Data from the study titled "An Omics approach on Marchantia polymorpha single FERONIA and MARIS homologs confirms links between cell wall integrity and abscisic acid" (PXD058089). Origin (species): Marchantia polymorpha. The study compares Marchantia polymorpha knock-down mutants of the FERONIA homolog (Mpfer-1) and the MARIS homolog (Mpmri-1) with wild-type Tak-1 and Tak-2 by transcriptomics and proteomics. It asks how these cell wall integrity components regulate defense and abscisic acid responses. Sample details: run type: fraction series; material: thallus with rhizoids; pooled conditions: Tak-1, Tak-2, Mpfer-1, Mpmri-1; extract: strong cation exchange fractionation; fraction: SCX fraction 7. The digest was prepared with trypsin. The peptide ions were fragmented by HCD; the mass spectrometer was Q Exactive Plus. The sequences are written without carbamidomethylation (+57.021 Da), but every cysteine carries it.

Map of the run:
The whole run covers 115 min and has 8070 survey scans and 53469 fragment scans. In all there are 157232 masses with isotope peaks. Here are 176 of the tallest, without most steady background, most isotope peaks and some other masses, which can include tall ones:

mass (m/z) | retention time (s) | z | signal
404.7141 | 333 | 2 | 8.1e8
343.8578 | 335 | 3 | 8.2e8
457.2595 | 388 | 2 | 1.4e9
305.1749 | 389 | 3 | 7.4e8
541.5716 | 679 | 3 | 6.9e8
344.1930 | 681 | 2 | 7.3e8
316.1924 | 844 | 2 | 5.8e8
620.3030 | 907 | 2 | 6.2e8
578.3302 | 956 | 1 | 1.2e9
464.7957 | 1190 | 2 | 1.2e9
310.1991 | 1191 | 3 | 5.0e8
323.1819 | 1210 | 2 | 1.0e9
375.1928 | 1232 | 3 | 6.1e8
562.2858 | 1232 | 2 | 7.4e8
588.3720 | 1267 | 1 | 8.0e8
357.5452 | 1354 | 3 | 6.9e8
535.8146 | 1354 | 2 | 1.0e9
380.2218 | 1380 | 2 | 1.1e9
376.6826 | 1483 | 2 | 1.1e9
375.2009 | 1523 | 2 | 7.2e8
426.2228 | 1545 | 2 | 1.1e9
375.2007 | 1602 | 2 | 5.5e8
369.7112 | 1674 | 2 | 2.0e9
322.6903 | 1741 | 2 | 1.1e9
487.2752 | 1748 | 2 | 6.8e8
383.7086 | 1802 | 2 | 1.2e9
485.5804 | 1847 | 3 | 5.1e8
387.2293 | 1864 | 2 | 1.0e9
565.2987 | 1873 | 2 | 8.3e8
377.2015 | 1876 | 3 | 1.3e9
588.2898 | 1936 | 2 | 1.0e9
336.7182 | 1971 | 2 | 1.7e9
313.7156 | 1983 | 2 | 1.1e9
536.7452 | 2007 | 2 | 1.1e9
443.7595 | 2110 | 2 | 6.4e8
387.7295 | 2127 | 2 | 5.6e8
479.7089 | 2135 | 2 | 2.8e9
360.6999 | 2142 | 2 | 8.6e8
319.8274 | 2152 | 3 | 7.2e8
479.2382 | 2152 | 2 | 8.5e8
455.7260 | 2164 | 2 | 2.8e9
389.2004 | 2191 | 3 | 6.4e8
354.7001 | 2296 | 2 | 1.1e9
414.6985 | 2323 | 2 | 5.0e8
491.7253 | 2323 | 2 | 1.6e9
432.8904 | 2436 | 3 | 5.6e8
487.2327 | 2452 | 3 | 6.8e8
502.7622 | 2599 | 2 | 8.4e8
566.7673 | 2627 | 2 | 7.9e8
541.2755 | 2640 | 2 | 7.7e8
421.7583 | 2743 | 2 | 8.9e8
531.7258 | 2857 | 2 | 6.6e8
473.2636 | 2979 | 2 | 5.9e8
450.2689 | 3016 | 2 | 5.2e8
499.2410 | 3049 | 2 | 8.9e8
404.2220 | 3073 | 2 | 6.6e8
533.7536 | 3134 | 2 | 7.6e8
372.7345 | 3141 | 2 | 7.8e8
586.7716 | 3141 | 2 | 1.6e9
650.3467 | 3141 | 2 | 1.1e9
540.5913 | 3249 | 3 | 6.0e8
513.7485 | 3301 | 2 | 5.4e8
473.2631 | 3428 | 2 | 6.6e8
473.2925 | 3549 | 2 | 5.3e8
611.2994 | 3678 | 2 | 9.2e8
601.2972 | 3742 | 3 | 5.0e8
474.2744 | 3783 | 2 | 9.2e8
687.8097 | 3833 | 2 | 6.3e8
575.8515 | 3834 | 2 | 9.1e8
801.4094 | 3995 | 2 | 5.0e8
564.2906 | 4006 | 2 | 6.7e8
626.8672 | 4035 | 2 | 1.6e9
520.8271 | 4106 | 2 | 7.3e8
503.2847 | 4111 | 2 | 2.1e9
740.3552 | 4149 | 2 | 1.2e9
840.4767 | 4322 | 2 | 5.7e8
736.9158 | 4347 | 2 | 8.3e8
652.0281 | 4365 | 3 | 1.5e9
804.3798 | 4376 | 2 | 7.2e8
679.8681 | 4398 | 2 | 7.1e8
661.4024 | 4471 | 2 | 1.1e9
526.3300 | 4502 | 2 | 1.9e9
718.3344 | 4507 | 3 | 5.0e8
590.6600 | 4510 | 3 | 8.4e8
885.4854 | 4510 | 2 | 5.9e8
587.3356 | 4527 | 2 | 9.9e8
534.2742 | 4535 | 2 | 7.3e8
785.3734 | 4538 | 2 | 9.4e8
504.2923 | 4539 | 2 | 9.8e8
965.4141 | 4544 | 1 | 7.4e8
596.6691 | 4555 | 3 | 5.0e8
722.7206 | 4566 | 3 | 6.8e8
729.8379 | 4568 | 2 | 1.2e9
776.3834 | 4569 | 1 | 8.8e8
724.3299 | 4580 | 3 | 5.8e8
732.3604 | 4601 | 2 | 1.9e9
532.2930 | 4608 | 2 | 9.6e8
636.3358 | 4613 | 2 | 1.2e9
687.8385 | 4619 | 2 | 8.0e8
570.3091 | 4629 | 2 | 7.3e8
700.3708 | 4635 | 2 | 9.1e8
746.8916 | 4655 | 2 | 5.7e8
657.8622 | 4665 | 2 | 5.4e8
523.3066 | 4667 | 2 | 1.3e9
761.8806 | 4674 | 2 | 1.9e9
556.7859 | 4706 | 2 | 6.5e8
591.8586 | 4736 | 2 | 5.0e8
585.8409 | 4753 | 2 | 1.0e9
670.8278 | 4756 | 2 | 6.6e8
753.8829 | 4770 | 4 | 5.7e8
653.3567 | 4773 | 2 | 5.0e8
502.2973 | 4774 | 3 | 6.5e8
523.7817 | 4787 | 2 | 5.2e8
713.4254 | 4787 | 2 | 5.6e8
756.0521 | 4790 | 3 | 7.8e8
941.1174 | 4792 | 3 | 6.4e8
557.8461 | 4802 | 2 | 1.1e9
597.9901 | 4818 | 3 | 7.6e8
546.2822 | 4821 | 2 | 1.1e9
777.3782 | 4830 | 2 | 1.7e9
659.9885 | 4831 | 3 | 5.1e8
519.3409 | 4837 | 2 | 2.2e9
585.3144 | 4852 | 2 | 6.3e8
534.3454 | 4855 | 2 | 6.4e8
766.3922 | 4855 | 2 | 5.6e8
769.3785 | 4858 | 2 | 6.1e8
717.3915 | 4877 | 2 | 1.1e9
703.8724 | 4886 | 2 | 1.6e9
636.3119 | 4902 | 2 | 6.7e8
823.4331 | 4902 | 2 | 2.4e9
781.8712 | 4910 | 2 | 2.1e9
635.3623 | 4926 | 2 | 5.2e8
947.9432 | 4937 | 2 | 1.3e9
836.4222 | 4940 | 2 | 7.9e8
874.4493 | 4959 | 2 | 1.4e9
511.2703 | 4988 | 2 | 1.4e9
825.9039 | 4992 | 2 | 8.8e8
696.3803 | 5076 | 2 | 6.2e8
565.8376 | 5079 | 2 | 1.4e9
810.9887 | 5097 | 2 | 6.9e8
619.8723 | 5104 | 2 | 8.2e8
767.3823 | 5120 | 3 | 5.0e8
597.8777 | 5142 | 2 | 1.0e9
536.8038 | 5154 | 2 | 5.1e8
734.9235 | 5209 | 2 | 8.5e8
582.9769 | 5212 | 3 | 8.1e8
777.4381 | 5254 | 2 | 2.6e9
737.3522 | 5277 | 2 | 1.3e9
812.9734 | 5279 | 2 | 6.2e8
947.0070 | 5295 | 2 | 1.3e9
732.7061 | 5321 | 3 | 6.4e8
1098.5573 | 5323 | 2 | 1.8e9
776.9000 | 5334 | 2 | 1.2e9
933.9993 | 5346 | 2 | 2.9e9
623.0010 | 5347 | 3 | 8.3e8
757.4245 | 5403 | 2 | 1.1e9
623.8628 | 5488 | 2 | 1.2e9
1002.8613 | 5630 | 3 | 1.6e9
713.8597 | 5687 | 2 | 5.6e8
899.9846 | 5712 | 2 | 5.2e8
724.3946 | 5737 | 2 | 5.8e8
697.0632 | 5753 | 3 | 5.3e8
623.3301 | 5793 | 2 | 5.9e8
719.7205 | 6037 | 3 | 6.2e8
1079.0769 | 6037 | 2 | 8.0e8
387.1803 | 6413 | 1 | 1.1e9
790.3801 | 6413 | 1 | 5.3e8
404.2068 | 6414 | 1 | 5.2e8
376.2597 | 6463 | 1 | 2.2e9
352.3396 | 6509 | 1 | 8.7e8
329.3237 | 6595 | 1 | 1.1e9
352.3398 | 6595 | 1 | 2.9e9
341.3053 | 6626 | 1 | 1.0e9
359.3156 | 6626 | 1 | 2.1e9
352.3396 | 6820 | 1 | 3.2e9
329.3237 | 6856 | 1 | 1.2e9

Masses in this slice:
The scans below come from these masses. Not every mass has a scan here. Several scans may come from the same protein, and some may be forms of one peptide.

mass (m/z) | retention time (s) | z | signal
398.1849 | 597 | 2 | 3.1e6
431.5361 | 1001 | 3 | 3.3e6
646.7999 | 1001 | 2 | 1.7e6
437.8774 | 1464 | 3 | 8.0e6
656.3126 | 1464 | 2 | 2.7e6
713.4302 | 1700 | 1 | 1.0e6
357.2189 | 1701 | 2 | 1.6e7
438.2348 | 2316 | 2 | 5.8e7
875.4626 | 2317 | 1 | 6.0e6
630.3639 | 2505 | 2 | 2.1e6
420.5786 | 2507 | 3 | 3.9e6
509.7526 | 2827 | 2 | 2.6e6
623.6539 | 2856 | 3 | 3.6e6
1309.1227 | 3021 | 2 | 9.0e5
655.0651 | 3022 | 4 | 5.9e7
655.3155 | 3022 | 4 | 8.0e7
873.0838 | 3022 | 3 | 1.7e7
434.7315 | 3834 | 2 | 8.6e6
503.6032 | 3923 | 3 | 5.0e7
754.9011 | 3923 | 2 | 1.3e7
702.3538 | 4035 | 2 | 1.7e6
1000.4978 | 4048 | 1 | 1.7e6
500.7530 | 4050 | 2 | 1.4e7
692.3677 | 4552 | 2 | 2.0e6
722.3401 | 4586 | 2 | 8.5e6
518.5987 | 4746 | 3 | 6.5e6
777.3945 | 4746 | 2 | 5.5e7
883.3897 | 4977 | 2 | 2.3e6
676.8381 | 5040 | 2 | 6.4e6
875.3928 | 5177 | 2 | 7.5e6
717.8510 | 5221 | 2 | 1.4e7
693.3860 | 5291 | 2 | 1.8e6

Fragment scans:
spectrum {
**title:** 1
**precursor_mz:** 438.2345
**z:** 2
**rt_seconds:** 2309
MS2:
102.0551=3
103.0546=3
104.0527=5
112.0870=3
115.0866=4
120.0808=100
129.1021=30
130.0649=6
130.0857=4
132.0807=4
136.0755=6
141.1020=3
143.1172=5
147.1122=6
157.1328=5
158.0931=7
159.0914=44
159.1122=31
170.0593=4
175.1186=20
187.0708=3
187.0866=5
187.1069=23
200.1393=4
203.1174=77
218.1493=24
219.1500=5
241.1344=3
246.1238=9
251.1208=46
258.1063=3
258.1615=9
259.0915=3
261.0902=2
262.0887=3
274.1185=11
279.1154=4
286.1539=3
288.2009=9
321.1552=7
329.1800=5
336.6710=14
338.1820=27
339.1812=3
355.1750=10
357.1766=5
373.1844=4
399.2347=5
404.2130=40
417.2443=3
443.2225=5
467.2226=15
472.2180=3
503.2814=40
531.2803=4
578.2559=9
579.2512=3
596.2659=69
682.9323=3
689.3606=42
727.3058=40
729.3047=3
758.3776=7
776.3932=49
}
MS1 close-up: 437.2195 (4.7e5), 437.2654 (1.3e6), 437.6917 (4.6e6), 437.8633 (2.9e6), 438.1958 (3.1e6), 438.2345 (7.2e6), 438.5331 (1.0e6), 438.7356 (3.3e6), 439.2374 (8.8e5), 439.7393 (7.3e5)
Peak annotations: imm E 102.06, y1-H2O 129.10, y1-NH3 130.09, y1 147.11, imm W 159.09, a2 159.11, b2 187.11, y2-H2O 200.14, y2 218.15, y2 13C 219.15, GEA internal 258.11, y3-H2O 329.18, y6-NH3++ 336.67, b3-H2O 355.18, VGEA internal 357.18, b3 373.18, y4 404.21, WVGE internal 472.22, y5 503.28, y6 689.36, y7-H2O 758.38, y7 776.39
Assignment: VSWVGEAK
ID confidence: almost certain, 99%
Lower-ranked matches: nothing close
Protein: Activator of Hsp90 ATPase AHSA1-like N-terminal domain-containing protein (AXG93_4022s1090, A0A176VZB0)

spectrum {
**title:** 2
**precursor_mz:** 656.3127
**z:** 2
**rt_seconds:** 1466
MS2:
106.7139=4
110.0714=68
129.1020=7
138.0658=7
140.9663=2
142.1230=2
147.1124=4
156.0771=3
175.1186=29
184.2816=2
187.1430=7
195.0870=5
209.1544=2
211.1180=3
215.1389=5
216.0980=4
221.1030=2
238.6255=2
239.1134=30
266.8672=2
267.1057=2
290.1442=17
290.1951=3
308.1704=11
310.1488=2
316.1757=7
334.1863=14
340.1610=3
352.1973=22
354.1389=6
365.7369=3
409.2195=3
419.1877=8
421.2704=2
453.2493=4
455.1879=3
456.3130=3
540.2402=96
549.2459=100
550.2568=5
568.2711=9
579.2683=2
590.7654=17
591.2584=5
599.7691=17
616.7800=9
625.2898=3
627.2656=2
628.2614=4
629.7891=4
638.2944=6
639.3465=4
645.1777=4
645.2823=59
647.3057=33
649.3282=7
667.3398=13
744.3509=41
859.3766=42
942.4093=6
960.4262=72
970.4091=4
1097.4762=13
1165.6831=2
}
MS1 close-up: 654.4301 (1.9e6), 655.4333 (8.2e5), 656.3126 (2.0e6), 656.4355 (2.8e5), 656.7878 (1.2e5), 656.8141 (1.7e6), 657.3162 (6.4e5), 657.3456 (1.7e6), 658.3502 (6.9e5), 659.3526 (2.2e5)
Peak annotations: imm H 110.07, y1 175.12, a2 187.14, TH-CO internal 211.12, b2 215.14, TH-H2O internal 221.10, TH internal 239.11, y2 290.14, b3-H2O 334.19, THT internal 340.16, b3 352.20, HTD internal 354.14, y3 419.19, b4 453.25, THTD internal 455.19, y9-H2O++ 540.24, y9++ 549.25, b5-H2O 550.26, b5 568.27, y10-H2O++ 590.77, y10-NH3++ 591.26, y10++ 599.77, y5-H2O 627.27, y5-NH3 628.26, a6 639.35, y5 645.28, precursor-H2O++ 647.31, b6-H2O 649.33, b6 667.34, y6 744.35, y7 859.38, y8-H2O 942.41, y8 960.43, y9 1097.48
Assignment: LTHTDVPEEDR
ID confidence: almost certain, 99%
Lower-ranked matches: nothing close
Protein: Activator of Hsp90 ATPase AHSA1-like N-terminal domain-containing protein (AXG93_4022s1090, A0A176VZB0)

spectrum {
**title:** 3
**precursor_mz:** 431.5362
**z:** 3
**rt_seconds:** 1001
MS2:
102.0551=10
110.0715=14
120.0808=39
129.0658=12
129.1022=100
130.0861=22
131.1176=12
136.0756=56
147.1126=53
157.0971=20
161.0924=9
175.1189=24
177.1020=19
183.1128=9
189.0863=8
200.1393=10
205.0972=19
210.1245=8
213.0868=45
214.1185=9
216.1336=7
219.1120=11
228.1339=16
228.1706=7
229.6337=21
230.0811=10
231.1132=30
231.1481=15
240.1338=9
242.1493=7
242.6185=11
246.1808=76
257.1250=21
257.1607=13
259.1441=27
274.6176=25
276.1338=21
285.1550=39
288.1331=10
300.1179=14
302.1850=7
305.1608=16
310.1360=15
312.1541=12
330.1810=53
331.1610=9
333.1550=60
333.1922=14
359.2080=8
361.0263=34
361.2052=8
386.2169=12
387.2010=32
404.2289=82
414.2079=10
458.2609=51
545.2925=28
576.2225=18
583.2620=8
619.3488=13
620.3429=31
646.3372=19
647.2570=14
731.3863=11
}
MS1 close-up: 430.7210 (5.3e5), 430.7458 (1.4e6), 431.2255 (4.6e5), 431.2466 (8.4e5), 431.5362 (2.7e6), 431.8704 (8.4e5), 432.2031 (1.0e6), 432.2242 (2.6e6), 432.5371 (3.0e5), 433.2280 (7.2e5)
Peak annotations: imm H 110.07, y1-H2O 129.10, y1-NH3 130.09, imm Y 136.08, y1 147.11, y2-H2O 228.17, y4++ 229.63, y2 246.18, SPD internal 300.12, PDV internal 312.15, AATS internal 331.16, y3 361.21, y4 458.26, y5 545.29, b5 576.22, b6-CH4SO 583.26, y6 646.34, b6 647.26
Assignment: YM(+15.99)HGAATSPDVK
ID confidence: almost certain, 99%
Lower-ranked matches: nothing close
Protein: Xylose isomerase (MARPO_0030s0071, A0A2R6X8B0)

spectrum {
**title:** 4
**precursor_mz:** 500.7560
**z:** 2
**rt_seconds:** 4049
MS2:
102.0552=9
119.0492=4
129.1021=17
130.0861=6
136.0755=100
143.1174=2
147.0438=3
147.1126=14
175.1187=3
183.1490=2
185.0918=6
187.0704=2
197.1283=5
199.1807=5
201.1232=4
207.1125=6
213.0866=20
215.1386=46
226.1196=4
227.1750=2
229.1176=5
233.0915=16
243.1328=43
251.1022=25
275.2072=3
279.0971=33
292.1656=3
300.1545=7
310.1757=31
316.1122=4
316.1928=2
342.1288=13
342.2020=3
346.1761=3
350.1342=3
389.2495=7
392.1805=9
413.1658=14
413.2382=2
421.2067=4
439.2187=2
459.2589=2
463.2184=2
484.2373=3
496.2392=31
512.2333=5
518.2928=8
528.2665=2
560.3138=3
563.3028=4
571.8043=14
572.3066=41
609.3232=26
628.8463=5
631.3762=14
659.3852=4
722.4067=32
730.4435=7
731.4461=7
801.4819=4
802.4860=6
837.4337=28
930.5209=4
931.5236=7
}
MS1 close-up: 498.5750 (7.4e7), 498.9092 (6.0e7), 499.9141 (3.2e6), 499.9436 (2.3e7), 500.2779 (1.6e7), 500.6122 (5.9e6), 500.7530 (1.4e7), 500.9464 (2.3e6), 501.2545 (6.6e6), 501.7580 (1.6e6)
Peak annotations: imm E 102.06, y1-H2O 129.10, y1-NH3 130.09, imm Y 136.08, y1 147.11, GE internal 187.07, LL-CO internal 199.18, DL-CO internal 201.12, LL internal 227.18, DL internal 229.12, a2 251.10, b2 279.10, y2-H2O 292.17, LGE internal 300.15, y2 310.18, DLL internal 342.20, GEY internal 350.13, b3 392.18, LLGE internal 413.24, y3-H2O 421.21, y3 439.22, LGEY internal 463.22, y4 496.24, y5 609.32, y6 722.41, y7 837.43
Assignment: YDLLGEYK
ID confidence: highly likely, 90%
Lower-ranked matches: nothing close
Protein: Xylose isomerase (MARPO_0030s0071, A0A2R6X8B0)
Another precursor seems to contribute: LEIPDEAVIENKK (3+), giving b2 243.13, y2 275.21, y3 389.25, y4 518.29, y5 631.38, y6 730.44, y7 801.48, y8 930.52

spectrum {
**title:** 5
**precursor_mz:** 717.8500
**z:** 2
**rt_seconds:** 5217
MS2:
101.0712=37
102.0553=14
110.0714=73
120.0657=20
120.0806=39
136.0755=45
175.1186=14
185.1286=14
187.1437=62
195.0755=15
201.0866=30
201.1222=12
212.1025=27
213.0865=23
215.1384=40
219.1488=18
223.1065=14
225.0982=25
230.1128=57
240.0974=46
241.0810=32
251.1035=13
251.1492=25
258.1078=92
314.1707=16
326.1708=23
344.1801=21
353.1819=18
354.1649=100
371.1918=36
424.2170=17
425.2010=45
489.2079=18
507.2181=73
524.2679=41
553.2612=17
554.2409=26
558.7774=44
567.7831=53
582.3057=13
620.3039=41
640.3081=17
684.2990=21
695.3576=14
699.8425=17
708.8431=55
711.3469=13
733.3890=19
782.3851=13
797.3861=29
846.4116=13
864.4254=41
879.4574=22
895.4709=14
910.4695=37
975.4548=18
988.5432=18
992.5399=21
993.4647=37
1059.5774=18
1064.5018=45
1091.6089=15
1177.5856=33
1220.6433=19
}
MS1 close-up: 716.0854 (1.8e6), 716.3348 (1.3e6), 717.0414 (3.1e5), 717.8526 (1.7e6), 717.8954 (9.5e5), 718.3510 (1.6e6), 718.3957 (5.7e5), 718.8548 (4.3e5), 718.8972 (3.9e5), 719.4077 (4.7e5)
Peak annotations: a1 101.07, y1-H2O 102.06, imm H 110.07, y1 120.07, imm Y 136.08, LA internal 185.13, AE internal 201.09, SY-CO internal 223.11, HS internal 225.10, a2 230.11, b2-H2O 240.10, b2-NH3 241.08, SY internal 251.10, LH internal 251.15, b2 258.11, ELA internal 314.17, b3-H2O 353.18, b3-NH3 354.16, b3 371.19, b4-H2O 424.22, b4-NH3 425.20, y4-H2O 489.21, y4 507.22, b9-H2O++ 524.27, b5-H2O 553.26, b5-NH3 554.24, b10-H2O++ 567.78, y5 620.30, b6-H2O 684.30, precursor-H2O++ 708.84, y6 733.39, b7-H2O 797.39, y7-H2O 846.41, y7 864.43, b8-H2O 910.47, y8-H2O 975.45, y8 993.46, y9 1064.50, y10 1177.59
Assignment: QELAEMILHSYT
ID confidence: almost certain, 99%
Lower-ranked matches: nothing close
Protein: Xylose isomerase (MARPO_0030s0071, A0A2R6X8B0)

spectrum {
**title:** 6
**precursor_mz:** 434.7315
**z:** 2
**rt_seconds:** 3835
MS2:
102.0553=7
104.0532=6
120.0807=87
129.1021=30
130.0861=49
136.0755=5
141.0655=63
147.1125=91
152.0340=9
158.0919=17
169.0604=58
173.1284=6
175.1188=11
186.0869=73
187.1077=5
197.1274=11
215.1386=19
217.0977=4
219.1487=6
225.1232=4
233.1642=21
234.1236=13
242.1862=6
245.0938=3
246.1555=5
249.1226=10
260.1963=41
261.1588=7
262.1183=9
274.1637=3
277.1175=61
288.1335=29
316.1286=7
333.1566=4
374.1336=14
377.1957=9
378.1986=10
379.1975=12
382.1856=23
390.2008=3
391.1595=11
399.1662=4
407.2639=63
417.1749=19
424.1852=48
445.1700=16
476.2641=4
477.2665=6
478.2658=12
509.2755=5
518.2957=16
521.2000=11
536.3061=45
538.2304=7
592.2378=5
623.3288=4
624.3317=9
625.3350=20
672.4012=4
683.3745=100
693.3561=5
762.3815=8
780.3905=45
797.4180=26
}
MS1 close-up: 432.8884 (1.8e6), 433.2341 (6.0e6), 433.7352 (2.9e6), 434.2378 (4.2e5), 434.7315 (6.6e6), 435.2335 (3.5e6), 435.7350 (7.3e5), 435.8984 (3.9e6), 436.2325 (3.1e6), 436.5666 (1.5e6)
Peak annotations: imm E 102.06, imm F 120.08, y1-H2O 129.10, y1-NH3 130.09, y1 147.11, a2 158.09, b2-NH3 169.06, b2 186.09, FI-CO internal 233.16, NF-CO internal 234.12, y2-H2O 242.19, FE-CO internal 249.12, y2 260.20, FI internal 261.16, NF internal 262.12, FE internal 277.12, b3-NH3 316.13, b3 333.16, EFI internal 390.20, NFE internal 391.16, y3 407.26, FEF internal 424.19, b4-NH3 445.17, y4-H2O 518.30, y4 536.31, NFEF internal 538.23, b5-NH3 592.24, y5 683.37, y6-NH3 780.39, y6 797.42
Assignment: ANFEFIK
ID confidence: almost certain, 99%
Lower-ranked matches: nothing close
Protein: Xylose isomerase (MARPO_0030s0071, A0A2R6X8B0)

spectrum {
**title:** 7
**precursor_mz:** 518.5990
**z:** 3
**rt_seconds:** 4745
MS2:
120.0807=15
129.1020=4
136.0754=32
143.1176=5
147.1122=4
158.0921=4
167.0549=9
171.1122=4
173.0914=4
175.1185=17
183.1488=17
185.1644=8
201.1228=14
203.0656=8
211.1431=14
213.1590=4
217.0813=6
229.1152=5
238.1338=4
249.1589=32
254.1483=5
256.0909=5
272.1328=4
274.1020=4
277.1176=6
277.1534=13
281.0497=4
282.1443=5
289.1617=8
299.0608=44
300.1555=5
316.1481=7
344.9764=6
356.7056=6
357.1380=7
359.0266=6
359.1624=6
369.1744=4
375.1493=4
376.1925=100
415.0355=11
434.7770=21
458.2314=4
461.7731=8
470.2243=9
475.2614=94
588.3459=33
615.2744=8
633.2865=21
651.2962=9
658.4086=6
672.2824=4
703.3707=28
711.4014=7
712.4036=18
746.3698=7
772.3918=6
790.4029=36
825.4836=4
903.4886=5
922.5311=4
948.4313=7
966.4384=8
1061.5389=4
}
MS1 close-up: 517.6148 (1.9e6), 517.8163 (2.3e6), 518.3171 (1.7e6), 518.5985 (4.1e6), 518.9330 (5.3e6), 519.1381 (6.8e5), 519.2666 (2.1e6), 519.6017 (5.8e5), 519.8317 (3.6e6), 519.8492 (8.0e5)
Peak annotations: imm Y 136.08, y1-NH3 158.09, y1 175.12, LV-CO internal 185.16, LS internal 201.12, SD internal 203.07, LV internal 213.16, TD internal 217.08, DL internal 229.12, y4++ 238.13, a2 249.16, TDG-H2O internal 256.09, y2-NH3 272.13, TDG internal 274.10, b2 277.15, y2 289.16, LSD internal 316.15, y3-NH3 359.16, TDGT internal 375.15, y3 376.19, y4-NH3 458.23, y4 475.26, y5 588.35, b6-H2O 633.29, b6 651.30, y6 703.37, b7-H2O 746.37, y7-H2O 772.39, y7 790.40, y8 903.49, b9-H2O 948.43, b9 966.44
Assignment: LYTDGTLSDLVSNR
ID confidence: almost certain, 99%
Lower-ranked matches: nothing close
Protein: Xylose isomerase (MARPO_0030s0071, A0A2R6X8B0)

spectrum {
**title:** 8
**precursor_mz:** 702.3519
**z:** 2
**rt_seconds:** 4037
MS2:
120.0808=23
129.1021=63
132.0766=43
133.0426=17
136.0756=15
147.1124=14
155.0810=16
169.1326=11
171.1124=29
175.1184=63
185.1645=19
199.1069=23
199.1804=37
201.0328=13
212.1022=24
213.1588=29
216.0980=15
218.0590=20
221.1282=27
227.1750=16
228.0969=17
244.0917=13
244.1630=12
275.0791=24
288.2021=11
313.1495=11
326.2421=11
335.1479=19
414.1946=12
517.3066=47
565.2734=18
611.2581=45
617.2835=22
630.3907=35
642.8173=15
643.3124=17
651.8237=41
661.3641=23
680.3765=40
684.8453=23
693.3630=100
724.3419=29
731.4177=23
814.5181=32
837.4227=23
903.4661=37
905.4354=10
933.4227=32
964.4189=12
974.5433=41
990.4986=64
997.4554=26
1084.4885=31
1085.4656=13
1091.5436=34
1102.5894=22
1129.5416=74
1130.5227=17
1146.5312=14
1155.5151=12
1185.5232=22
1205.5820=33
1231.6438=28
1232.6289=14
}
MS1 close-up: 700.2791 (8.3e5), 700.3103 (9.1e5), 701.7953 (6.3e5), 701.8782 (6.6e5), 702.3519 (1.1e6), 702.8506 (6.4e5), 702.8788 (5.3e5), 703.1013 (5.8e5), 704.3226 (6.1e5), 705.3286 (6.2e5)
Peak annotations: a2 171.11, y1 175.12, b2 199.11, y2 288.20, b3 313.15, b4 414.19, y12-H2O++ 642.82, y12-NH3++ 643.31, y12++ 651.82, y6 731.42, y8 903.47, y9 990.50, y10 1091.54, y11 1205.58
Assignment: TPNTSGDSGWLIR
ID confidence: almost certain, 99%
Lower-ranked matches: nothing close
Protein: 1-phosphatidylinositol 4-kinase (AXG93_1433s1260, A0A176W8W1)

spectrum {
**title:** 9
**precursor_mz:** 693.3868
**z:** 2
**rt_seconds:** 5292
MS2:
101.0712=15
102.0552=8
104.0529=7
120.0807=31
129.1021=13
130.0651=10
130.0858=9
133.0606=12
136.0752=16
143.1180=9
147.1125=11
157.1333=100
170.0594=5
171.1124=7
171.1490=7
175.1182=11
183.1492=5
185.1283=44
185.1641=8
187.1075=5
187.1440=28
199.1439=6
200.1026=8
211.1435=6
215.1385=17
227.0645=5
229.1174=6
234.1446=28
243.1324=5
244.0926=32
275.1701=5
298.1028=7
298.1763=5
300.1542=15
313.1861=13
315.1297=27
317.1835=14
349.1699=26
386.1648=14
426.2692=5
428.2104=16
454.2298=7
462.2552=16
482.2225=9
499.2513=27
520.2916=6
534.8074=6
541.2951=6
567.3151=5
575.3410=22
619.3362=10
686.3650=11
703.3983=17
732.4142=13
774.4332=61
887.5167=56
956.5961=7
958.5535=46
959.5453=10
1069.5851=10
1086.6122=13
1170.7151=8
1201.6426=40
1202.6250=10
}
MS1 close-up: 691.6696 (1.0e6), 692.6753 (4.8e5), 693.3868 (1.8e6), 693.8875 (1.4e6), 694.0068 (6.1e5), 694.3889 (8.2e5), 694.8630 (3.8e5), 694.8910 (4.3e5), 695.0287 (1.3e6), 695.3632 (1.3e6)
Peak annotations: imm Q 101.07, y1-H2O 129.10, y1-NH3 130.09, y1 147.11, a2 157.13, b2 185.13, QA internal 200.10, ID internal 229.12, y2 234.14, DQ internal 244.09, b3 300.15, QAL internal 313.19, DQA internal 315.13, y3 349.17, LAQL internal 426.27, b4 428.21, y4 462.26, b5-NH3 482.22, b5 499.25, y10-H2O++ 534.81, y5 575.34, y6-NH3 686.37, y6 703.40, y7 774.43, y8 887.52, y9 958.55, y10-NH3 1069.59, y10 1086.61, y11 1201.64
Assignment: AIDQALAQLLDSK
ID confidence: almost certain, 99%
Lower-ranked matches: nothing close
Protein: 1-phosphatidylinositol 4-kinase (AXG93_1433s1260, A0A176W8W1)

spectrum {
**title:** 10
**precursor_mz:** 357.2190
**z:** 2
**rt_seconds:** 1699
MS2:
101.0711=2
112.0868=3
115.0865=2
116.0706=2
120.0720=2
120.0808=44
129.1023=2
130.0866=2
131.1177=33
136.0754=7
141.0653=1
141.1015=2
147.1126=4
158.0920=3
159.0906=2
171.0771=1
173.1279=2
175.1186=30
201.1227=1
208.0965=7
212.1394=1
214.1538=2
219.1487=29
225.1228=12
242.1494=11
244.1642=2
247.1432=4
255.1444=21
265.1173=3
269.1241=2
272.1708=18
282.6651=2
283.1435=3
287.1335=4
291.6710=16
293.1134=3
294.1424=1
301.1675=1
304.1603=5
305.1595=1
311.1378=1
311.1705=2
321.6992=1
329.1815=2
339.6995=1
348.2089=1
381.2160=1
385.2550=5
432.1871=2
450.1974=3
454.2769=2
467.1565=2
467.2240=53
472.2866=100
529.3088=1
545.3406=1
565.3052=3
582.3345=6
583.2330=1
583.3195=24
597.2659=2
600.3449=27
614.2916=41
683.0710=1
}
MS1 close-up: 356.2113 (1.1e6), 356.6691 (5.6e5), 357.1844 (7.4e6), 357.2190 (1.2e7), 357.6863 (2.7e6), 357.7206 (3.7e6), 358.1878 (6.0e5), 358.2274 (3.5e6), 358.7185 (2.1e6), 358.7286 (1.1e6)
Peak annotations: imm R-NH3 112.09, y1-NH3 158.09, y1 175.12, a3 214.15, b3 242.15, y6-H2O++ 291.67, b4-H2O 311.17, b4 329.18, precursor-H2O++ 348.21, y3 385.26, y4-H2O 454.28, y4 472.29, y5 529.31, y6-H2O 582.33, y6-NH3 583.32, y6 600.34
Assignment: LAGSPLR
ID confidence: highly likely, 85%
Lower-ranked matches: LAGSLPR (less likely, 5%)
Protein: 1-phosphatidylinositol 4-kinase (AXG93_1433s1260, A0A176W8W1)

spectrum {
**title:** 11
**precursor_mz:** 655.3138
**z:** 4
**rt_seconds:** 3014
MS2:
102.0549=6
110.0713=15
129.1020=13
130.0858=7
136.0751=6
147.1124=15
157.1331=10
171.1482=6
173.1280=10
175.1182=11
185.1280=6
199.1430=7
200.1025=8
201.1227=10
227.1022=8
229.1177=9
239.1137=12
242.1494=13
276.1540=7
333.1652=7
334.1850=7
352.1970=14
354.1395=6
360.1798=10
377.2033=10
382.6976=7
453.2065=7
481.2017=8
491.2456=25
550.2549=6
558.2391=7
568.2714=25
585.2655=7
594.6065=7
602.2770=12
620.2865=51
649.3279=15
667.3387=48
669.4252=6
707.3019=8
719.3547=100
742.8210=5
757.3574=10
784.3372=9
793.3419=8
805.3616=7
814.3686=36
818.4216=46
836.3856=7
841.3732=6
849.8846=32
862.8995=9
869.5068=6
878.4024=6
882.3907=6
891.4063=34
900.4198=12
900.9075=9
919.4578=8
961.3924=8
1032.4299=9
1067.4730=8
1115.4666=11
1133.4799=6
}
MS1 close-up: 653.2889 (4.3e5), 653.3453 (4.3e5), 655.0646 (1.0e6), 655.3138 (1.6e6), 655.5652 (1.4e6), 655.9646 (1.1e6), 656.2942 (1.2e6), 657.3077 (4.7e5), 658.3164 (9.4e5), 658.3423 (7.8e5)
Peak annotations: imm E 102.05, imm H 110.07, y1-H2O 129.10, y1-NH3 130.09, imm Y 136.08, y1 147.11, VV-CO internal 171.15, TV-CO internal 173.13, VV internal 199.14, TV internal 201.12, PE internal 227.10, VE internal 229.12, TH internal 239.11, y2 276.15, b3-H2O 334.19, b3 352.20, HTD internal 354.14, y6++ 360.18, y3 377.20, b7++ 382.70, HTDV internal 453.21, y4 491.25, b5-H2O 550.25, b5 568.27, y5-H2O 602.28, y5 620.29, b6-H2O 649.33, b6 667.34, y6 719.35, b13++ 757.36, b14-H2O++ 805.36, b14++ 814.37, y7 818.42, b15-NH3++ 841.37, b15++ 849.88, y15++ 862.90, b16-H2O++ 891.41, b16++ 900.42, y8 919.46
Assignment: LTHTDVPEEDRYGNATVVENTEK with an M+1 precursor
ID confidence: almost certain, 99%
Lower-ranked matches: nothing close
Protein: Activator of Hsp90 ATPase AHSA1-like N-terminal domain-containing protein (AXG93_4022s1090, A0A176VZB0)

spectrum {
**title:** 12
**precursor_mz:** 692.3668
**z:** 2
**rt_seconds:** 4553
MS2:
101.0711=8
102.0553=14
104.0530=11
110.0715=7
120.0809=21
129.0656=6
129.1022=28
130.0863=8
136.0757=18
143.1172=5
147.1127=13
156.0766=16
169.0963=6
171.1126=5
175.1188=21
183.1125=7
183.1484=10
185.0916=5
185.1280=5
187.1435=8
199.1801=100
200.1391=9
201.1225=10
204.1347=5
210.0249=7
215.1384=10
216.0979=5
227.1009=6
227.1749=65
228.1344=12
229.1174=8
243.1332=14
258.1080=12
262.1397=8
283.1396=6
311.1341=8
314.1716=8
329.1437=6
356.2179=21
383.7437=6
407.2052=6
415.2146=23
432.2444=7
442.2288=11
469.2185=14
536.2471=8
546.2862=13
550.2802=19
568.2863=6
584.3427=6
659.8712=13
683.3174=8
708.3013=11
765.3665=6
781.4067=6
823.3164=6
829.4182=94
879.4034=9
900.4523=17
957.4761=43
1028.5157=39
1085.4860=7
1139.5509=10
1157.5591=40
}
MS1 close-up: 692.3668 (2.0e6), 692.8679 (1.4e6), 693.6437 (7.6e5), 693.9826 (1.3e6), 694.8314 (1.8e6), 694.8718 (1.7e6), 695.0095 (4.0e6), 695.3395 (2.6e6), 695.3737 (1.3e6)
Peak annotations: AG-CO internal 101.07, imm E 102.06, AG internal 129.07, y1-H2O 129.10, y1-NH3 130.09, AV-CO internal 143.12, y1 147.11, AP internal 169.10, AV internal 171.11, a2 199.18, LE-CO internal 215.14, b2 227.17, LE internal 243.13, EAG internal 258.11, y2 262.14, LEA internal 314.17, EAGA internal 329.14, b3 356.22, y7++ 415.21, y4 432.24, APWN internal 469.22, y5 546.29, PWNAV internal 568.29, PWNAVD internal 683.32, y7 829.42, y8 900.45, y9 957.48, y10 1028.52, y11-H2O 1139.55, y11 1157.56
Assignment: LLEAGAPWNAVDK
ID confidence: almost certain, 99%
Lower-ranked matches: nothing close
Protein: Uncharacterized protein (AXG93_3719s1060, A0A176VN37)

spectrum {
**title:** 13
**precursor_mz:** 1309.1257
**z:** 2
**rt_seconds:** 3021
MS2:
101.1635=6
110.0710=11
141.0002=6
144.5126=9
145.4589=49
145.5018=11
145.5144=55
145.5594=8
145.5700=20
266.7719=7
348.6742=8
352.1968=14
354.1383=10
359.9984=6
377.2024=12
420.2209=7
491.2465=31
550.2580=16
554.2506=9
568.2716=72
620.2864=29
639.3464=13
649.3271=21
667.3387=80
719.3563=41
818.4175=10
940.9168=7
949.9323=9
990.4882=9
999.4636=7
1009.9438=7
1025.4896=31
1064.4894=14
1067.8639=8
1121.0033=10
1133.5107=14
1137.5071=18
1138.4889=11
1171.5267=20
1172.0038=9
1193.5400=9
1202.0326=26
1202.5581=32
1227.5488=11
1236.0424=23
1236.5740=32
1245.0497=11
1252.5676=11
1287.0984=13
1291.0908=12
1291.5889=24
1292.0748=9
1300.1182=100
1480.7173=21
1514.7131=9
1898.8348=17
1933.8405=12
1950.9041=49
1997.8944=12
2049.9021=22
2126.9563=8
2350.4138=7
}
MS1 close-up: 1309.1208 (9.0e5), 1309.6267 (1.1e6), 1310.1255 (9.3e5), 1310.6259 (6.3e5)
Relative to scan 2, the neutral mass is about 1305.63 Da heavier. Recurring here: that scan's b3, b5 and b6. Moved by the same mass, divided by the ion's charge: scan 2's y1 to 1480.72 (y13 here), y5 to 1950.90 (y17 here), y9++ to 1202.03 (y21++ here), y10++ to 1252.57 (y22++ here).
Peak annotations: imm H 110.07, b3 352.20, HTD internal 354.14, y3 377.20, y4 491.25, b5-H2O 550.26, b5 568.27, y5 620.29, a6 639.35, b6-H2O 649.33, b6 667.34, y6 719.36, y7 818.42, b17++ 949.93, b18-H2O++ 990.49, b18++ 999.46, y18++ 1025.49, b20++ 1121.00, y20++ 1133.51, b10 1137.51, b21++ 1171.53, y21-NH3++ 1193.54, y21++ 1202.03, b22-NH3++ 1227.55, y22++ 1252.57, precursor-H2O++ 1300.12, y13 1480.72, y17-NH3 1933.84, y17 1950.90
Assignment: LTHTDVPEEDRYGNATVVENTEK
ID confidence: almost certain, 99%
Lower-ranked matches: nothing close
Protein: Activator of Hsp90 ATPase AHSA1-like N-terminal domain-containing protein (AXG93_4022s1090, A0A176VZB0)

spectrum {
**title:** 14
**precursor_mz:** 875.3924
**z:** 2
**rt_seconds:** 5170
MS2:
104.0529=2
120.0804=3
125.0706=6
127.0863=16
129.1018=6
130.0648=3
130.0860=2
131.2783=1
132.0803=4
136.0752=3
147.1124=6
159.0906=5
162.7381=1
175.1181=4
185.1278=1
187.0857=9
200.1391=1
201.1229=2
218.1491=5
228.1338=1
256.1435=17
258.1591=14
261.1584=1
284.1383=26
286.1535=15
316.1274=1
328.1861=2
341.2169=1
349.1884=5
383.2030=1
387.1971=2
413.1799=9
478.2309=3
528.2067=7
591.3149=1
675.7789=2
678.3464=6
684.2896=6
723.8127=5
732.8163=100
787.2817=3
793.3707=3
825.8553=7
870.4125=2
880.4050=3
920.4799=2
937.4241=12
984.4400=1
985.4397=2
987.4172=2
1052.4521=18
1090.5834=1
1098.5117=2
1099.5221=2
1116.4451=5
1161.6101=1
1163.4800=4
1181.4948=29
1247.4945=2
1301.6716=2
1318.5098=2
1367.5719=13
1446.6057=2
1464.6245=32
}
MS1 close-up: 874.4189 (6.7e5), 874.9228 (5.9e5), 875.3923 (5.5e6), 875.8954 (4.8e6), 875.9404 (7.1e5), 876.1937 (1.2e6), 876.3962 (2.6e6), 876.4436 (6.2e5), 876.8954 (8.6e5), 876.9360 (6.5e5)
Peak annotations: imm M 104.05, y1-H2O 129.10, y1-NH3 130.09, y1 147.11, imm W 159.09, y2-H2O 200.14, y2-NH3 201.12, y2 218.15, WP-CO internal 256.14, a2 258.16, WP internal 284.14, b2 286.15, WE internal 316.13, y3 349.19, b3 383.20, PWE internal 413.18, y4 478.23, PWED internal 528.21, y5 591.31, y12-NH3++ 675.78, y6 678.35, y12++ 684.29, y13-H2O++ 723.81, y13++ 732.82, y7 793.37, y14++ 825.86, y8 880.41, y9 937.42, y10 1052.45, y11-H2O 1163.48, y11 1181.49, y12 1367.57, y13-H2O 1446.61, y13 1464.62
Assignment: VWPWEDGSDSLEMAK
ID confidence: almost certain, 99%
Lower-ranked matches: nothing close
Protein: Xylose isomerase (MARPO_0030s0071, A0A2R6X8B0)

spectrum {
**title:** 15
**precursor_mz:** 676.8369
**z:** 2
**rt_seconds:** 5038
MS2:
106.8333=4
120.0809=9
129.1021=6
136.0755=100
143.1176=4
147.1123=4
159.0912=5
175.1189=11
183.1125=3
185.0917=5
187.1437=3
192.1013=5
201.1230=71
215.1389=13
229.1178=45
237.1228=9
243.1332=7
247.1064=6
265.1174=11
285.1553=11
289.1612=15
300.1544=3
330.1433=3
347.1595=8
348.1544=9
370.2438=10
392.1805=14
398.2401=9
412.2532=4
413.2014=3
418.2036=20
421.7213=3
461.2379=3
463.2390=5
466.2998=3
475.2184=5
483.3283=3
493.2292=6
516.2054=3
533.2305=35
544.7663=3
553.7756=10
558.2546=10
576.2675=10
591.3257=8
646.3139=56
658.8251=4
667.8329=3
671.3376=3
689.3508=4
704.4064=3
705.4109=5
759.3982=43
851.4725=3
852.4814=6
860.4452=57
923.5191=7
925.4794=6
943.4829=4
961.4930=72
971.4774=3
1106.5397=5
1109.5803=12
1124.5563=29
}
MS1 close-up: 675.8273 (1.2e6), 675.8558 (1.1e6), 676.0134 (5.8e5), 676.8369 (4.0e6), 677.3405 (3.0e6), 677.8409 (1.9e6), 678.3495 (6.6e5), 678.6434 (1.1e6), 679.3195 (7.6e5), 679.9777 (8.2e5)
Peak annotations: imm Y 136.08, y1 175.12, TL-CO internal 187.14, a2 201.12, TL internal 215.14, b2 229.12, YT-CO internal 237.12, YT-H2O internal 247.11, YT internal 265.12, y2 289.16, b3 392.18, y3 418.20, y7-H2O++ 421.72, b4-H2O 475.22, b4 493.23, y4-NH3 516.21, y4 533.23, y9-H2O++ 553.78, b5-H2O 576.27, y5 646.31, precursor-H2O++ 667.83, b6-H2O 689.35, y6 759.40, y7 860.45, y8-H2O 943.48, y8 961.49, y9-H2O 1106.54, y9 1124.56
Assignment: DLYTTLLDENR
ID confidence: almost certain, 99%
Lower-ranked matches: nothing close
Protein: Activator of Hsp90 ATPase AHSA1-like N-terminal domain-containing protein (AXG93_4022s1090, A0A176VZB0)

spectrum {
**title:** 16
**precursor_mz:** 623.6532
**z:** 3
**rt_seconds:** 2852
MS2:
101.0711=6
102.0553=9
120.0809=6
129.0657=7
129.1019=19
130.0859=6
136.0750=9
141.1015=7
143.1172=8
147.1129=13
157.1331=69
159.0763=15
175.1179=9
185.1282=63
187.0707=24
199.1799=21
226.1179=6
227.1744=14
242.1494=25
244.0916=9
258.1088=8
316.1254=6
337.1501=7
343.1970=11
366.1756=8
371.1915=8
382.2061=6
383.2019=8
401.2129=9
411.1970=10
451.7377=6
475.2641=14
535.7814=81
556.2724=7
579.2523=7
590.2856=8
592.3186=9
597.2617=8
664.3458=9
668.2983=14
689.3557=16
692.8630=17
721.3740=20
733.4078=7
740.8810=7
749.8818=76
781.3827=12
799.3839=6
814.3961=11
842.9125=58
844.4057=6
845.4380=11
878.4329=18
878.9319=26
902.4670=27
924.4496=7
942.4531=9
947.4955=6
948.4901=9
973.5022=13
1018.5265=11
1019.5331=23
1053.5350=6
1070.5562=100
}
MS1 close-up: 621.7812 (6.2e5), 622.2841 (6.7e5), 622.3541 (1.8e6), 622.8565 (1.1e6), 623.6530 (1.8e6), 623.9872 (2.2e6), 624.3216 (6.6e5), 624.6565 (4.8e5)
Peak annotations: AG-CO internal 101.07, imm E 102.06, AG internal 129.07, y1-H2O 129.10, y1-NH3 130.09, y1 147.11, a2 157.13, GE-CO internal 159.08, b2 185.13, GE internal 187.07, PAG internal 226.12, b3 242.15, GEG internal 244.09, AGE internal 258.11, a4 343.20, b4 371.19, PAGGV internal 382.21, y9++ 451.74, y4 475.26, y11++ 535.78, y5 590.29, y12++ 592.32, y14++ 664.35, b9-H2O 668.30, y6 689.36, y15++ 692.86, y16++ 721.37, y17-H2O++ 740.88, y17++ 749.88, b10-H2O 781.38, b10 799.38, y18++ 814.40, y19++ 842.91, y8 845.44, y20++ 878.43, y20++ 13C 878.93, y9 902.47, y10 973.50, y11-NH3 1053.54, y11 1070.56
Assignment: LAGEGGGGSLPAGGVVDRGDK
ID confidence: almost certain, 99%
Lower-ranked matches: nothing close
Protein: Uncharacterized protein (AXG93_1335s1110, A0A176W683)

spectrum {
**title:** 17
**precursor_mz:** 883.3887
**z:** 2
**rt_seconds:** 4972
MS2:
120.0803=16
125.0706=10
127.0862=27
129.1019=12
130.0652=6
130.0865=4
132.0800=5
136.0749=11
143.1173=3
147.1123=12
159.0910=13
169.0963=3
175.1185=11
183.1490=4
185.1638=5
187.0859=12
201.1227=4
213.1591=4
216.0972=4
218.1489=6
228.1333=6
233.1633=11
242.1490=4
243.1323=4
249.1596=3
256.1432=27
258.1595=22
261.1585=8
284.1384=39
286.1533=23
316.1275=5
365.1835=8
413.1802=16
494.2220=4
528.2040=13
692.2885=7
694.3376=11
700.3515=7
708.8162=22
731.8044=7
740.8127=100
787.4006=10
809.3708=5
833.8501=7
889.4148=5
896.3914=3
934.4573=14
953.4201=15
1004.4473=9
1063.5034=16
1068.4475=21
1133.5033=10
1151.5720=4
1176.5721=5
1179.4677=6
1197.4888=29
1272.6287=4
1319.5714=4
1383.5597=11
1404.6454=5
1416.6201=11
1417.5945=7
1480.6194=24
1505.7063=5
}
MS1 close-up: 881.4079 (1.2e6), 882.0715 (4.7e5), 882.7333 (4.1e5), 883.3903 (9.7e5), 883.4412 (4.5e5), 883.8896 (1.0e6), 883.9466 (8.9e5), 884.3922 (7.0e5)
Relative to scan 14, the neutral mass is about 15.99 Da heavier. Recurring here: that scan's b2, y1 and y2. Moved by the same mass: that scan's y3 to 365.18, y4 to 494.22, y6 to 694.34, y7 to 809.37, y8 to 896.39.
Peak annotations: y1-H2O 129.10, y1-NH3 130.09, y1 147.11, imm W 159.09, y2-NH3 201.12, y2 218.15, LE internal 243.13, WP-CO internal 256.14, a2 258.16, WP internal 284.14, b2 286.15, WE internal 316.13, y3 365.18, PWE internal 413.18, y4 494.22, PWED internal 528.20, y12++ 692.29, y6 694.34, y13-CH4SO++ 708.82, y13-H2O++ 731.80, y13++ 740.81, y7 809.37, y14++ 833.85, y8 896.39, y9 953.42, y10-CH4SO 1004.45, y10 1068.45, y11-H2O 1179.47, y11 1197.49, y12-CH4SO 1319.57, y12 1383.56, y13-CH4SO 1416.62, y13 1480.62
Assignment: VWPWEDGSDSLEM(+15.99)AK
ID confidence: almost certain, 99%
Lower-ranked matches: nothing close
Protein: Xylose isomerase (MARPO_0030s0071, A0A2R6X8B0)

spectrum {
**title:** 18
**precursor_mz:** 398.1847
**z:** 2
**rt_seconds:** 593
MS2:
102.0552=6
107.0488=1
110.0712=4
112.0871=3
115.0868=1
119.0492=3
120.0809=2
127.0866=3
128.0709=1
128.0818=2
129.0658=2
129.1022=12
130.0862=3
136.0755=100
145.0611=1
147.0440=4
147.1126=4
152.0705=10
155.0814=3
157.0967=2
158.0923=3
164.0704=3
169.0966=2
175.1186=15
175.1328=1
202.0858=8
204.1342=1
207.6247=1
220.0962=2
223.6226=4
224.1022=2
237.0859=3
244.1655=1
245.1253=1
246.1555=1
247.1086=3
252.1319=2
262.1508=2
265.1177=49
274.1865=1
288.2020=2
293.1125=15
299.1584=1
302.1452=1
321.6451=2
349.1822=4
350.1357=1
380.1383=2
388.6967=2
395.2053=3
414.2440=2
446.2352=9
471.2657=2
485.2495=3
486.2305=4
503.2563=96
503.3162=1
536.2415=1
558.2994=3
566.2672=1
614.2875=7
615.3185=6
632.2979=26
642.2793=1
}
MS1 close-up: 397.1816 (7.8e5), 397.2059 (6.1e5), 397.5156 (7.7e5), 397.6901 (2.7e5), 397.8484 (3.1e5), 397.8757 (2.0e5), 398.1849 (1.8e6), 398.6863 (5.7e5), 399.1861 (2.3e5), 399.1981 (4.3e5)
Peak annotations: imm E 102.06, imm R-NH3 112.09, GP-CO internal 127.09, imm Y 136.08, GP internal 155.08, y1-NH3 158.09, y1 175.12, y4++ 223.62, y2-NH3 245.13, y5++ 252.13, y2 262.15, a2 265.12, b2 293.11, y3 349.18, b3 350.14, y4 446.24, y5-H2O 485.25, y5-NH3 486.23, y5 503.26, y6-H2O 614.29, y6 632.30
Assignment: YEGPSSR
ID confidence: almost certain, 99%
Lower-ranked matches: nothing close
Protein: Xylose isomerase (MARPO_0030s0071, A0A2R6X8B0)

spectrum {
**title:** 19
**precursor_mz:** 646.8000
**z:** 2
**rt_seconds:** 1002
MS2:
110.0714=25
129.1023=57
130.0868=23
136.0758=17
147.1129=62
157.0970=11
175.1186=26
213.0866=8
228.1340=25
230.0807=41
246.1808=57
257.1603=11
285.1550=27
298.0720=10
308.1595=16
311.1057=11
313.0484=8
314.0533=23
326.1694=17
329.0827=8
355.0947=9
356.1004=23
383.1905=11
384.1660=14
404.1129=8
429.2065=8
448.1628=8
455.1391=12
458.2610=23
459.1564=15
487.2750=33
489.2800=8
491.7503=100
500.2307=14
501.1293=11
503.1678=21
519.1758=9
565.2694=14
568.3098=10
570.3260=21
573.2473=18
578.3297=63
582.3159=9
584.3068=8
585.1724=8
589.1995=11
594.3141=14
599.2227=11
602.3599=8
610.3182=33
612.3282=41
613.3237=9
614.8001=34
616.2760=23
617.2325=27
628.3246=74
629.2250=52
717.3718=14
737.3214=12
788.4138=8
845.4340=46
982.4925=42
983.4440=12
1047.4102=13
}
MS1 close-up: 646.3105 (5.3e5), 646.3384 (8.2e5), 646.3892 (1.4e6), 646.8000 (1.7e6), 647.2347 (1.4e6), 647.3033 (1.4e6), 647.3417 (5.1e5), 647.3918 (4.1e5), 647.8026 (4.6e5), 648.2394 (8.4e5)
The same neutral mass as scan 3, at another charge and at about the same time. The peaks in common include that scan's y1, y2 and y4.
Peak annotations: imm H 110.07, y1-H2O 129.10, y1-NH3 130.09, imm Y 136.08, y1 147.11, y2 246.18, b2 311.11, b3-CH4SO 384.17, b3 448.16, y4 458.26, y10++ 491.75, y11++ 565.27, precursor-CH4SO++ 614.80, y6-H2O 628.32, y7 717.37, y8 788.41, y9 845.43, y10 982.49, b10 1047.41
Assignment: YM(+15.99)HGAATSPDVK
ID confidence: almost certain, 99%
Lower-ranked matches: nothing close
Protein: Xylose isomerase (MARPO_0030s0071, A0A2R6X8B0)

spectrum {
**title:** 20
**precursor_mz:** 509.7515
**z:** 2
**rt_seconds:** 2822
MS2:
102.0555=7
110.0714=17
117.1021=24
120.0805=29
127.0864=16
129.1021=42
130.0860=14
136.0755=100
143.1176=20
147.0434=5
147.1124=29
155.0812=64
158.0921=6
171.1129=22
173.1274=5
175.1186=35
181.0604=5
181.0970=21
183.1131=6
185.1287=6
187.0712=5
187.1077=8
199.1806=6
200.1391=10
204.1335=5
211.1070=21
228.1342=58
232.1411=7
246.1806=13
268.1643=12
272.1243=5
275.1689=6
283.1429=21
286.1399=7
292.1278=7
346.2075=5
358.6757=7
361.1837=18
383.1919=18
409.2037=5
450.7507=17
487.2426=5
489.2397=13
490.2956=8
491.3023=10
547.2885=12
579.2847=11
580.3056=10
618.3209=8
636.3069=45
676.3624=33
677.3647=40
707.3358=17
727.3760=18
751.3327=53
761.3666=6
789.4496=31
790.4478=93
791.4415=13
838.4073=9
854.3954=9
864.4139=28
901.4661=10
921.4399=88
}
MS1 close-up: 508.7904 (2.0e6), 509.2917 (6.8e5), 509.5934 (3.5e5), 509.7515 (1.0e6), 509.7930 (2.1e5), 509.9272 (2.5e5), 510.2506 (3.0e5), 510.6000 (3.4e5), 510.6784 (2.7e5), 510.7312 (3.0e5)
Peak annotations: imm E 102.06, imm F 120.08, a2 127.09, b2 155.08, y1-NH3 158.09, y1 175.12, b3 268.16, GLD internal 286.14, y3 361.18, b4 383.19, y4 489.24, y5 636.31, y6 751.33, y7 864.41, y8 921.44
Assignment: PGLDFQGER
ID confidence: almost certain, 99%
Lower-ranked matches: nothing close
Protein: DNA replication licensing factor MCM7 (MCM7, A0A176WEM4)

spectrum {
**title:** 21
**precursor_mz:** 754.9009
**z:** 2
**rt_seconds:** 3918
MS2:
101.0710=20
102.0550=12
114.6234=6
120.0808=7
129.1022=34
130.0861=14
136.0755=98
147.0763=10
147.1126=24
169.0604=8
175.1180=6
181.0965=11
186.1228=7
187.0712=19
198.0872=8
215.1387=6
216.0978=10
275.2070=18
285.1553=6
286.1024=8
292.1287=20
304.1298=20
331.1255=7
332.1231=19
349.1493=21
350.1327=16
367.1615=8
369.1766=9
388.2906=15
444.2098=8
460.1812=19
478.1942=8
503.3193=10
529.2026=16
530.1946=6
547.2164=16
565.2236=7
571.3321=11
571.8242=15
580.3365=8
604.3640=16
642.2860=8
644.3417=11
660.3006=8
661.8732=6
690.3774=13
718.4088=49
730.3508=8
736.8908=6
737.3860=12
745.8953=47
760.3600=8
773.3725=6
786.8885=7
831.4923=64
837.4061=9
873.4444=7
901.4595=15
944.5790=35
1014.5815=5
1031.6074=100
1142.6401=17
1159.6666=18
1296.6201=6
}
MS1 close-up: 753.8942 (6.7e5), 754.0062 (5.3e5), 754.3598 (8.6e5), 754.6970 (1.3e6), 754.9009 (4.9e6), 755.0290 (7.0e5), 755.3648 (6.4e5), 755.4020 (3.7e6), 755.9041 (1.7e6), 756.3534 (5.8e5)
Peak annotations: imm Q 101.07, a1 102.06, y1-H2O 129.10, y1-NH3 130.09, imm Y 136.08, y1 147.11, b2-H2O 169.06, b2 187.07, QS-H2O internal 198.09, QS internal 216.10, y2 275.21, YQ internal 292.13, NTD internal 331.13, b3-H2O 332.12, GYQ internal 349.15, b3 350.13, y3 388.29, LNTD internal 444.21, b4-H2O 460.18, b4 478.19, y4 503.32, b5-H2O 547.22, b5 565.22, y10-H2O++ 571.33, y10-NH3++ 571.82, y10++ 580.34, y5 604.36, b6-H2O 660.30, y11++ 661.87, y12++ 690.38, y6 718.41, precursor-H2O++ 745.90, y7 831.49, y8 944.58, y9-NH3 1014.58, y9 1031.61, y10-NH3 1142.64, y10 1159.67
Assignment: EGYQSLLNTDLKK
ID confidence: almost certain, 99%
Lower-ranked matches: nothing close
Protein: Xylose isomerase (MARPO_0030s0071, A0A2R6X8B0)

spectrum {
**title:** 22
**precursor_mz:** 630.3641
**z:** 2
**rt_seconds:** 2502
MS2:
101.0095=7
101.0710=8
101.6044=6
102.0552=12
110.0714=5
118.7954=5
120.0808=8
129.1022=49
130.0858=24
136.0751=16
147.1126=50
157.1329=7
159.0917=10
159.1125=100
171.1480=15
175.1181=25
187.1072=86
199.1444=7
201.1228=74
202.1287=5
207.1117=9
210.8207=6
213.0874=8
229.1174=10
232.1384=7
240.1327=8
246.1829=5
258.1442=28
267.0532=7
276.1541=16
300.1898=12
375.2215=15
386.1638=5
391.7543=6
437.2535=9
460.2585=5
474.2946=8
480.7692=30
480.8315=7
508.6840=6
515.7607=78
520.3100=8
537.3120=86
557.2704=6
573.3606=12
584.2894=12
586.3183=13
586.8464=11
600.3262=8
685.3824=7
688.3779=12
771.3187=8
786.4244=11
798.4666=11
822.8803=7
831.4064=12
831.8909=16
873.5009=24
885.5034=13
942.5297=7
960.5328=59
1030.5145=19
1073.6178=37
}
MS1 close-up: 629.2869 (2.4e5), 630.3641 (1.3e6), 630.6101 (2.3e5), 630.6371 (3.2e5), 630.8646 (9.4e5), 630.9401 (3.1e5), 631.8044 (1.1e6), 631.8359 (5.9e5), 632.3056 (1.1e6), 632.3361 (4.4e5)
Peak annotations: imm E 102.06, y1-H2O 129.10, y1-NH3 130.09, y1 147.11, a2 159.11, VV-CO internal 171.15, b2 187.11, VV internal 199.14, LS internal 201.12, LS internal 13C 202.13, VE internal 229.12, y2-H2O 258.14, y2 276.15, b3 300.19, y3 375.22, y8++ 437.25, y4 474.29, y9++ 480.77, y10++ 537.31, y5 573.36, y11++ 586.85, y6 688.38, b8 786.42, y7-H2O 798.47, y8 873.50, b9 885.50, y9-H2O 942.53, y9 960.53, y10 1073.62
Assignment: SVLSGKDVVVEK
ID confidence: almost certain, 99%
Lower-ranked matches: nothing close
Protein: Activator of Hsp90 ATPase AHSA1-like N-terminal domain-containing protein (AXG93_4022s1090, A0A176VZB0)

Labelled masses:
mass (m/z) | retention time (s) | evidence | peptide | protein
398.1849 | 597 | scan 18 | YEGPSSR | Xylose isomerase (A0A2R6X8B0)
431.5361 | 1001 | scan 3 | YM(+15.99)HGAATSPDVK | Xylose isomerase (A0A2R6X8B0)
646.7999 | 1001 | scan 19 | YM(+15.99)HGAATSPDVK | Xylose isomerase (A0A2R6X8B0)
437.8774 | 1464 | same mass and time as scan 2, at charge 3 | LTHTDVPEEDR | Activator of Hsp90 ATPase AHSA1-like N-terminal domain-containing protein (A0A176VZB0)
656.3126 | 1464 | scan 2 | LTHTDVPEEDR | Activator of Hsp90 ATPase AHSA1-like N-terminal domain-containing protein (A0A176VZB0)
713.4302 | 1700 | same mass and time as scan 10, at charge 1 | LAGSPLR | 1-phosphatidylinositol 4-kinase (A0A176W8W1)
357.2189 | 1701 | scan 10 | LAGSPLR | 1-phosphatidylinositol 4-kinase (A0A176W8W1)
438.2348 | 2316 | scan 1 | VSWVGEAK | Activator of Hsp90 ATPase AHSA1-like N-terminal domain-containing protein (A0A176VZB0)
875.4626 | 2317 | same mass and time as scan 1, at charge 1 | VSWVGEAK | Activator of Hsp90 ATPase AHSA1-like N-terminal domain-containing protein (A0A176VZB0)
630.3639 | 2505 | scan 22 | SVLSGKDVVVEK | Activator of Hsp90 ATPase AHSA1-like N-terminal domain-containing protein (A0A176VZB0)
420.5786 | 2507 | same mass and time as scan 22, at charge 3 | SVLSGKDVVVEK | Activator of Hsp90 ATPase AHSA1-like N-terminal domain-containing protein (A0A176VZB0)
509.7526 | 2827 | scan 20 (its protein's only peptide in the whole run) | PGLDFQGER | MCM7 (rests on one peptide)
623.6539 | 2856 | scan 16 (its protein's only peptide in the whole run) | LAGEGGGGSLPAGGVVDRGDK | Uncharacterized protein (A0A176W683) (rests on one peptide)
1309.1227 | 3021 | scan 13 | LTHTDVPEEDRYGNATVVENTEK | Activator of Hsp90 ATPase AHSA1-like N-terminal domain-containing protein (A0A176VZB0)
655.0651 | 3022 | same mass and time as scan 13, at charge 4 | LTHTDVPEEDRYGNATVVENTEK | Activator of Hsp90 ATPase AHSA1-like N-terminal domain-containing protein (A0A176VZB0)
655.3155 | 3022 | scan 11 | LTHTDVPEEDRYGNATVVENTEK with an M+1 precursor | Activator of Hsp90 ATPase AHSA1-like N-terminal domain-containing protein (A0A176VZB0)
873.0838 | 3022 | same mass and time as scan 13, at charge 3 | LTHTDVPEEDRYGNATVVENTEK | Activator of Hsp90 ATPase AHSA1-like N-terminal domain-containing protein (A0A176VZB0)
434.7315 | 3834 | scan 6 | ANFEFIK | Xylose isomerase (A0A2R6X8B0)
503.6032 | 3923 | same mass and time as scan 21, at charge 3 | EGYQSLLNTDLKK | Xylose isomerase (A0A2R6X8B0)
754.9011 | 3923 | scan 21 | EGYQSLLNTDLKK | Xylose isomerase (A0A2R6X8B0)
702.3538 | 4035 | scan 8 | TPNTSGDSGWLIR | 1-phosphatidylinositol 4-kinase (A0A176W8W1)
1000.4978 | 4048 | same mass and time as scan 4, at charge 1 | YDLLGEYK | Xylose isomerase (A0A2R6X8B0)
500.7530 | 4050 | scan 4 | YDLLGEYK | Xylose isomerase (A0A2R6X8B0)
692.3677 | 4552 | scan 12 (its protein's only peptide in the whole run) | LLEAGAPWNAVDK | Uncharacterized protein (A0A176VN37) (rests on one peptide)
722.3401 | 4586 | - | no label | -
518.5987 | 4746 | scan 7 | LYTDGTLSDLVSNR | Xylose isomerase (A0A2R6X8B0)
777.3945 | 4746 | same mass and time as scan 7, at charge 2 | LYTDGTLSDLVSNR | Xylose isomerase (A0A2R6X8B0)
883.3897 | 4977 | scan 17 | VWPWEDGSDSLEM(+15.99)AK | Xylose isomerase (A0A2R6X8B0)
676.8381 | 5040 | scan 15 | DLYTTLLDENR | Activator of Hsp90 ATPase AHSA1-like N-terminal domain-containing protein (A0A176VZB0)
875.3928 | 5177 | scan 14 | VWPWEDGSDSLEMAK | Xylose isomerase (A0A2R6X8B0)
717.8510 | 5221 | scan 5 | QELAEMILHSYT | Xylose isomerase (A0A2R6X8B0)
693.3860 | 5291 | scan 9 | AIDQALAQLLDSK | 1-phosphatidylinositol 4-kinase (A0A176W8W1)

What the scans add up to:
- Scans 1, 2, 11, 13, 15 and 22: 5 peptides of Activator of Hsp90 ATPase AHSA1-like N-terminal domain-containing protein (AXG93_4022s1090, A0A176VZB0). These scans cover residues 89-96, 189-200, 228-238 and 310-332 of its 350 residues.
- Scans 3, 4, 5, 6, 7, 14, 17, 18, 19 and 21: 8 peptides of Xylose isomerase (MARPO_0030s0071, A0A2R6X8B0). These scans cover residues 70-76, 123-137, 142-148, 207-218, 249-261, 314-321, 430-443 and 482-493 of its 493 residues.
- Scans 8, 9 and 10: 3 peptides of 1-phosphatidylinositol 4-kinase (AXG93_1433s1260, A0A176W8W1). These scans cover residues 25-37, 553-559 and 733-745 of its 1232 residues.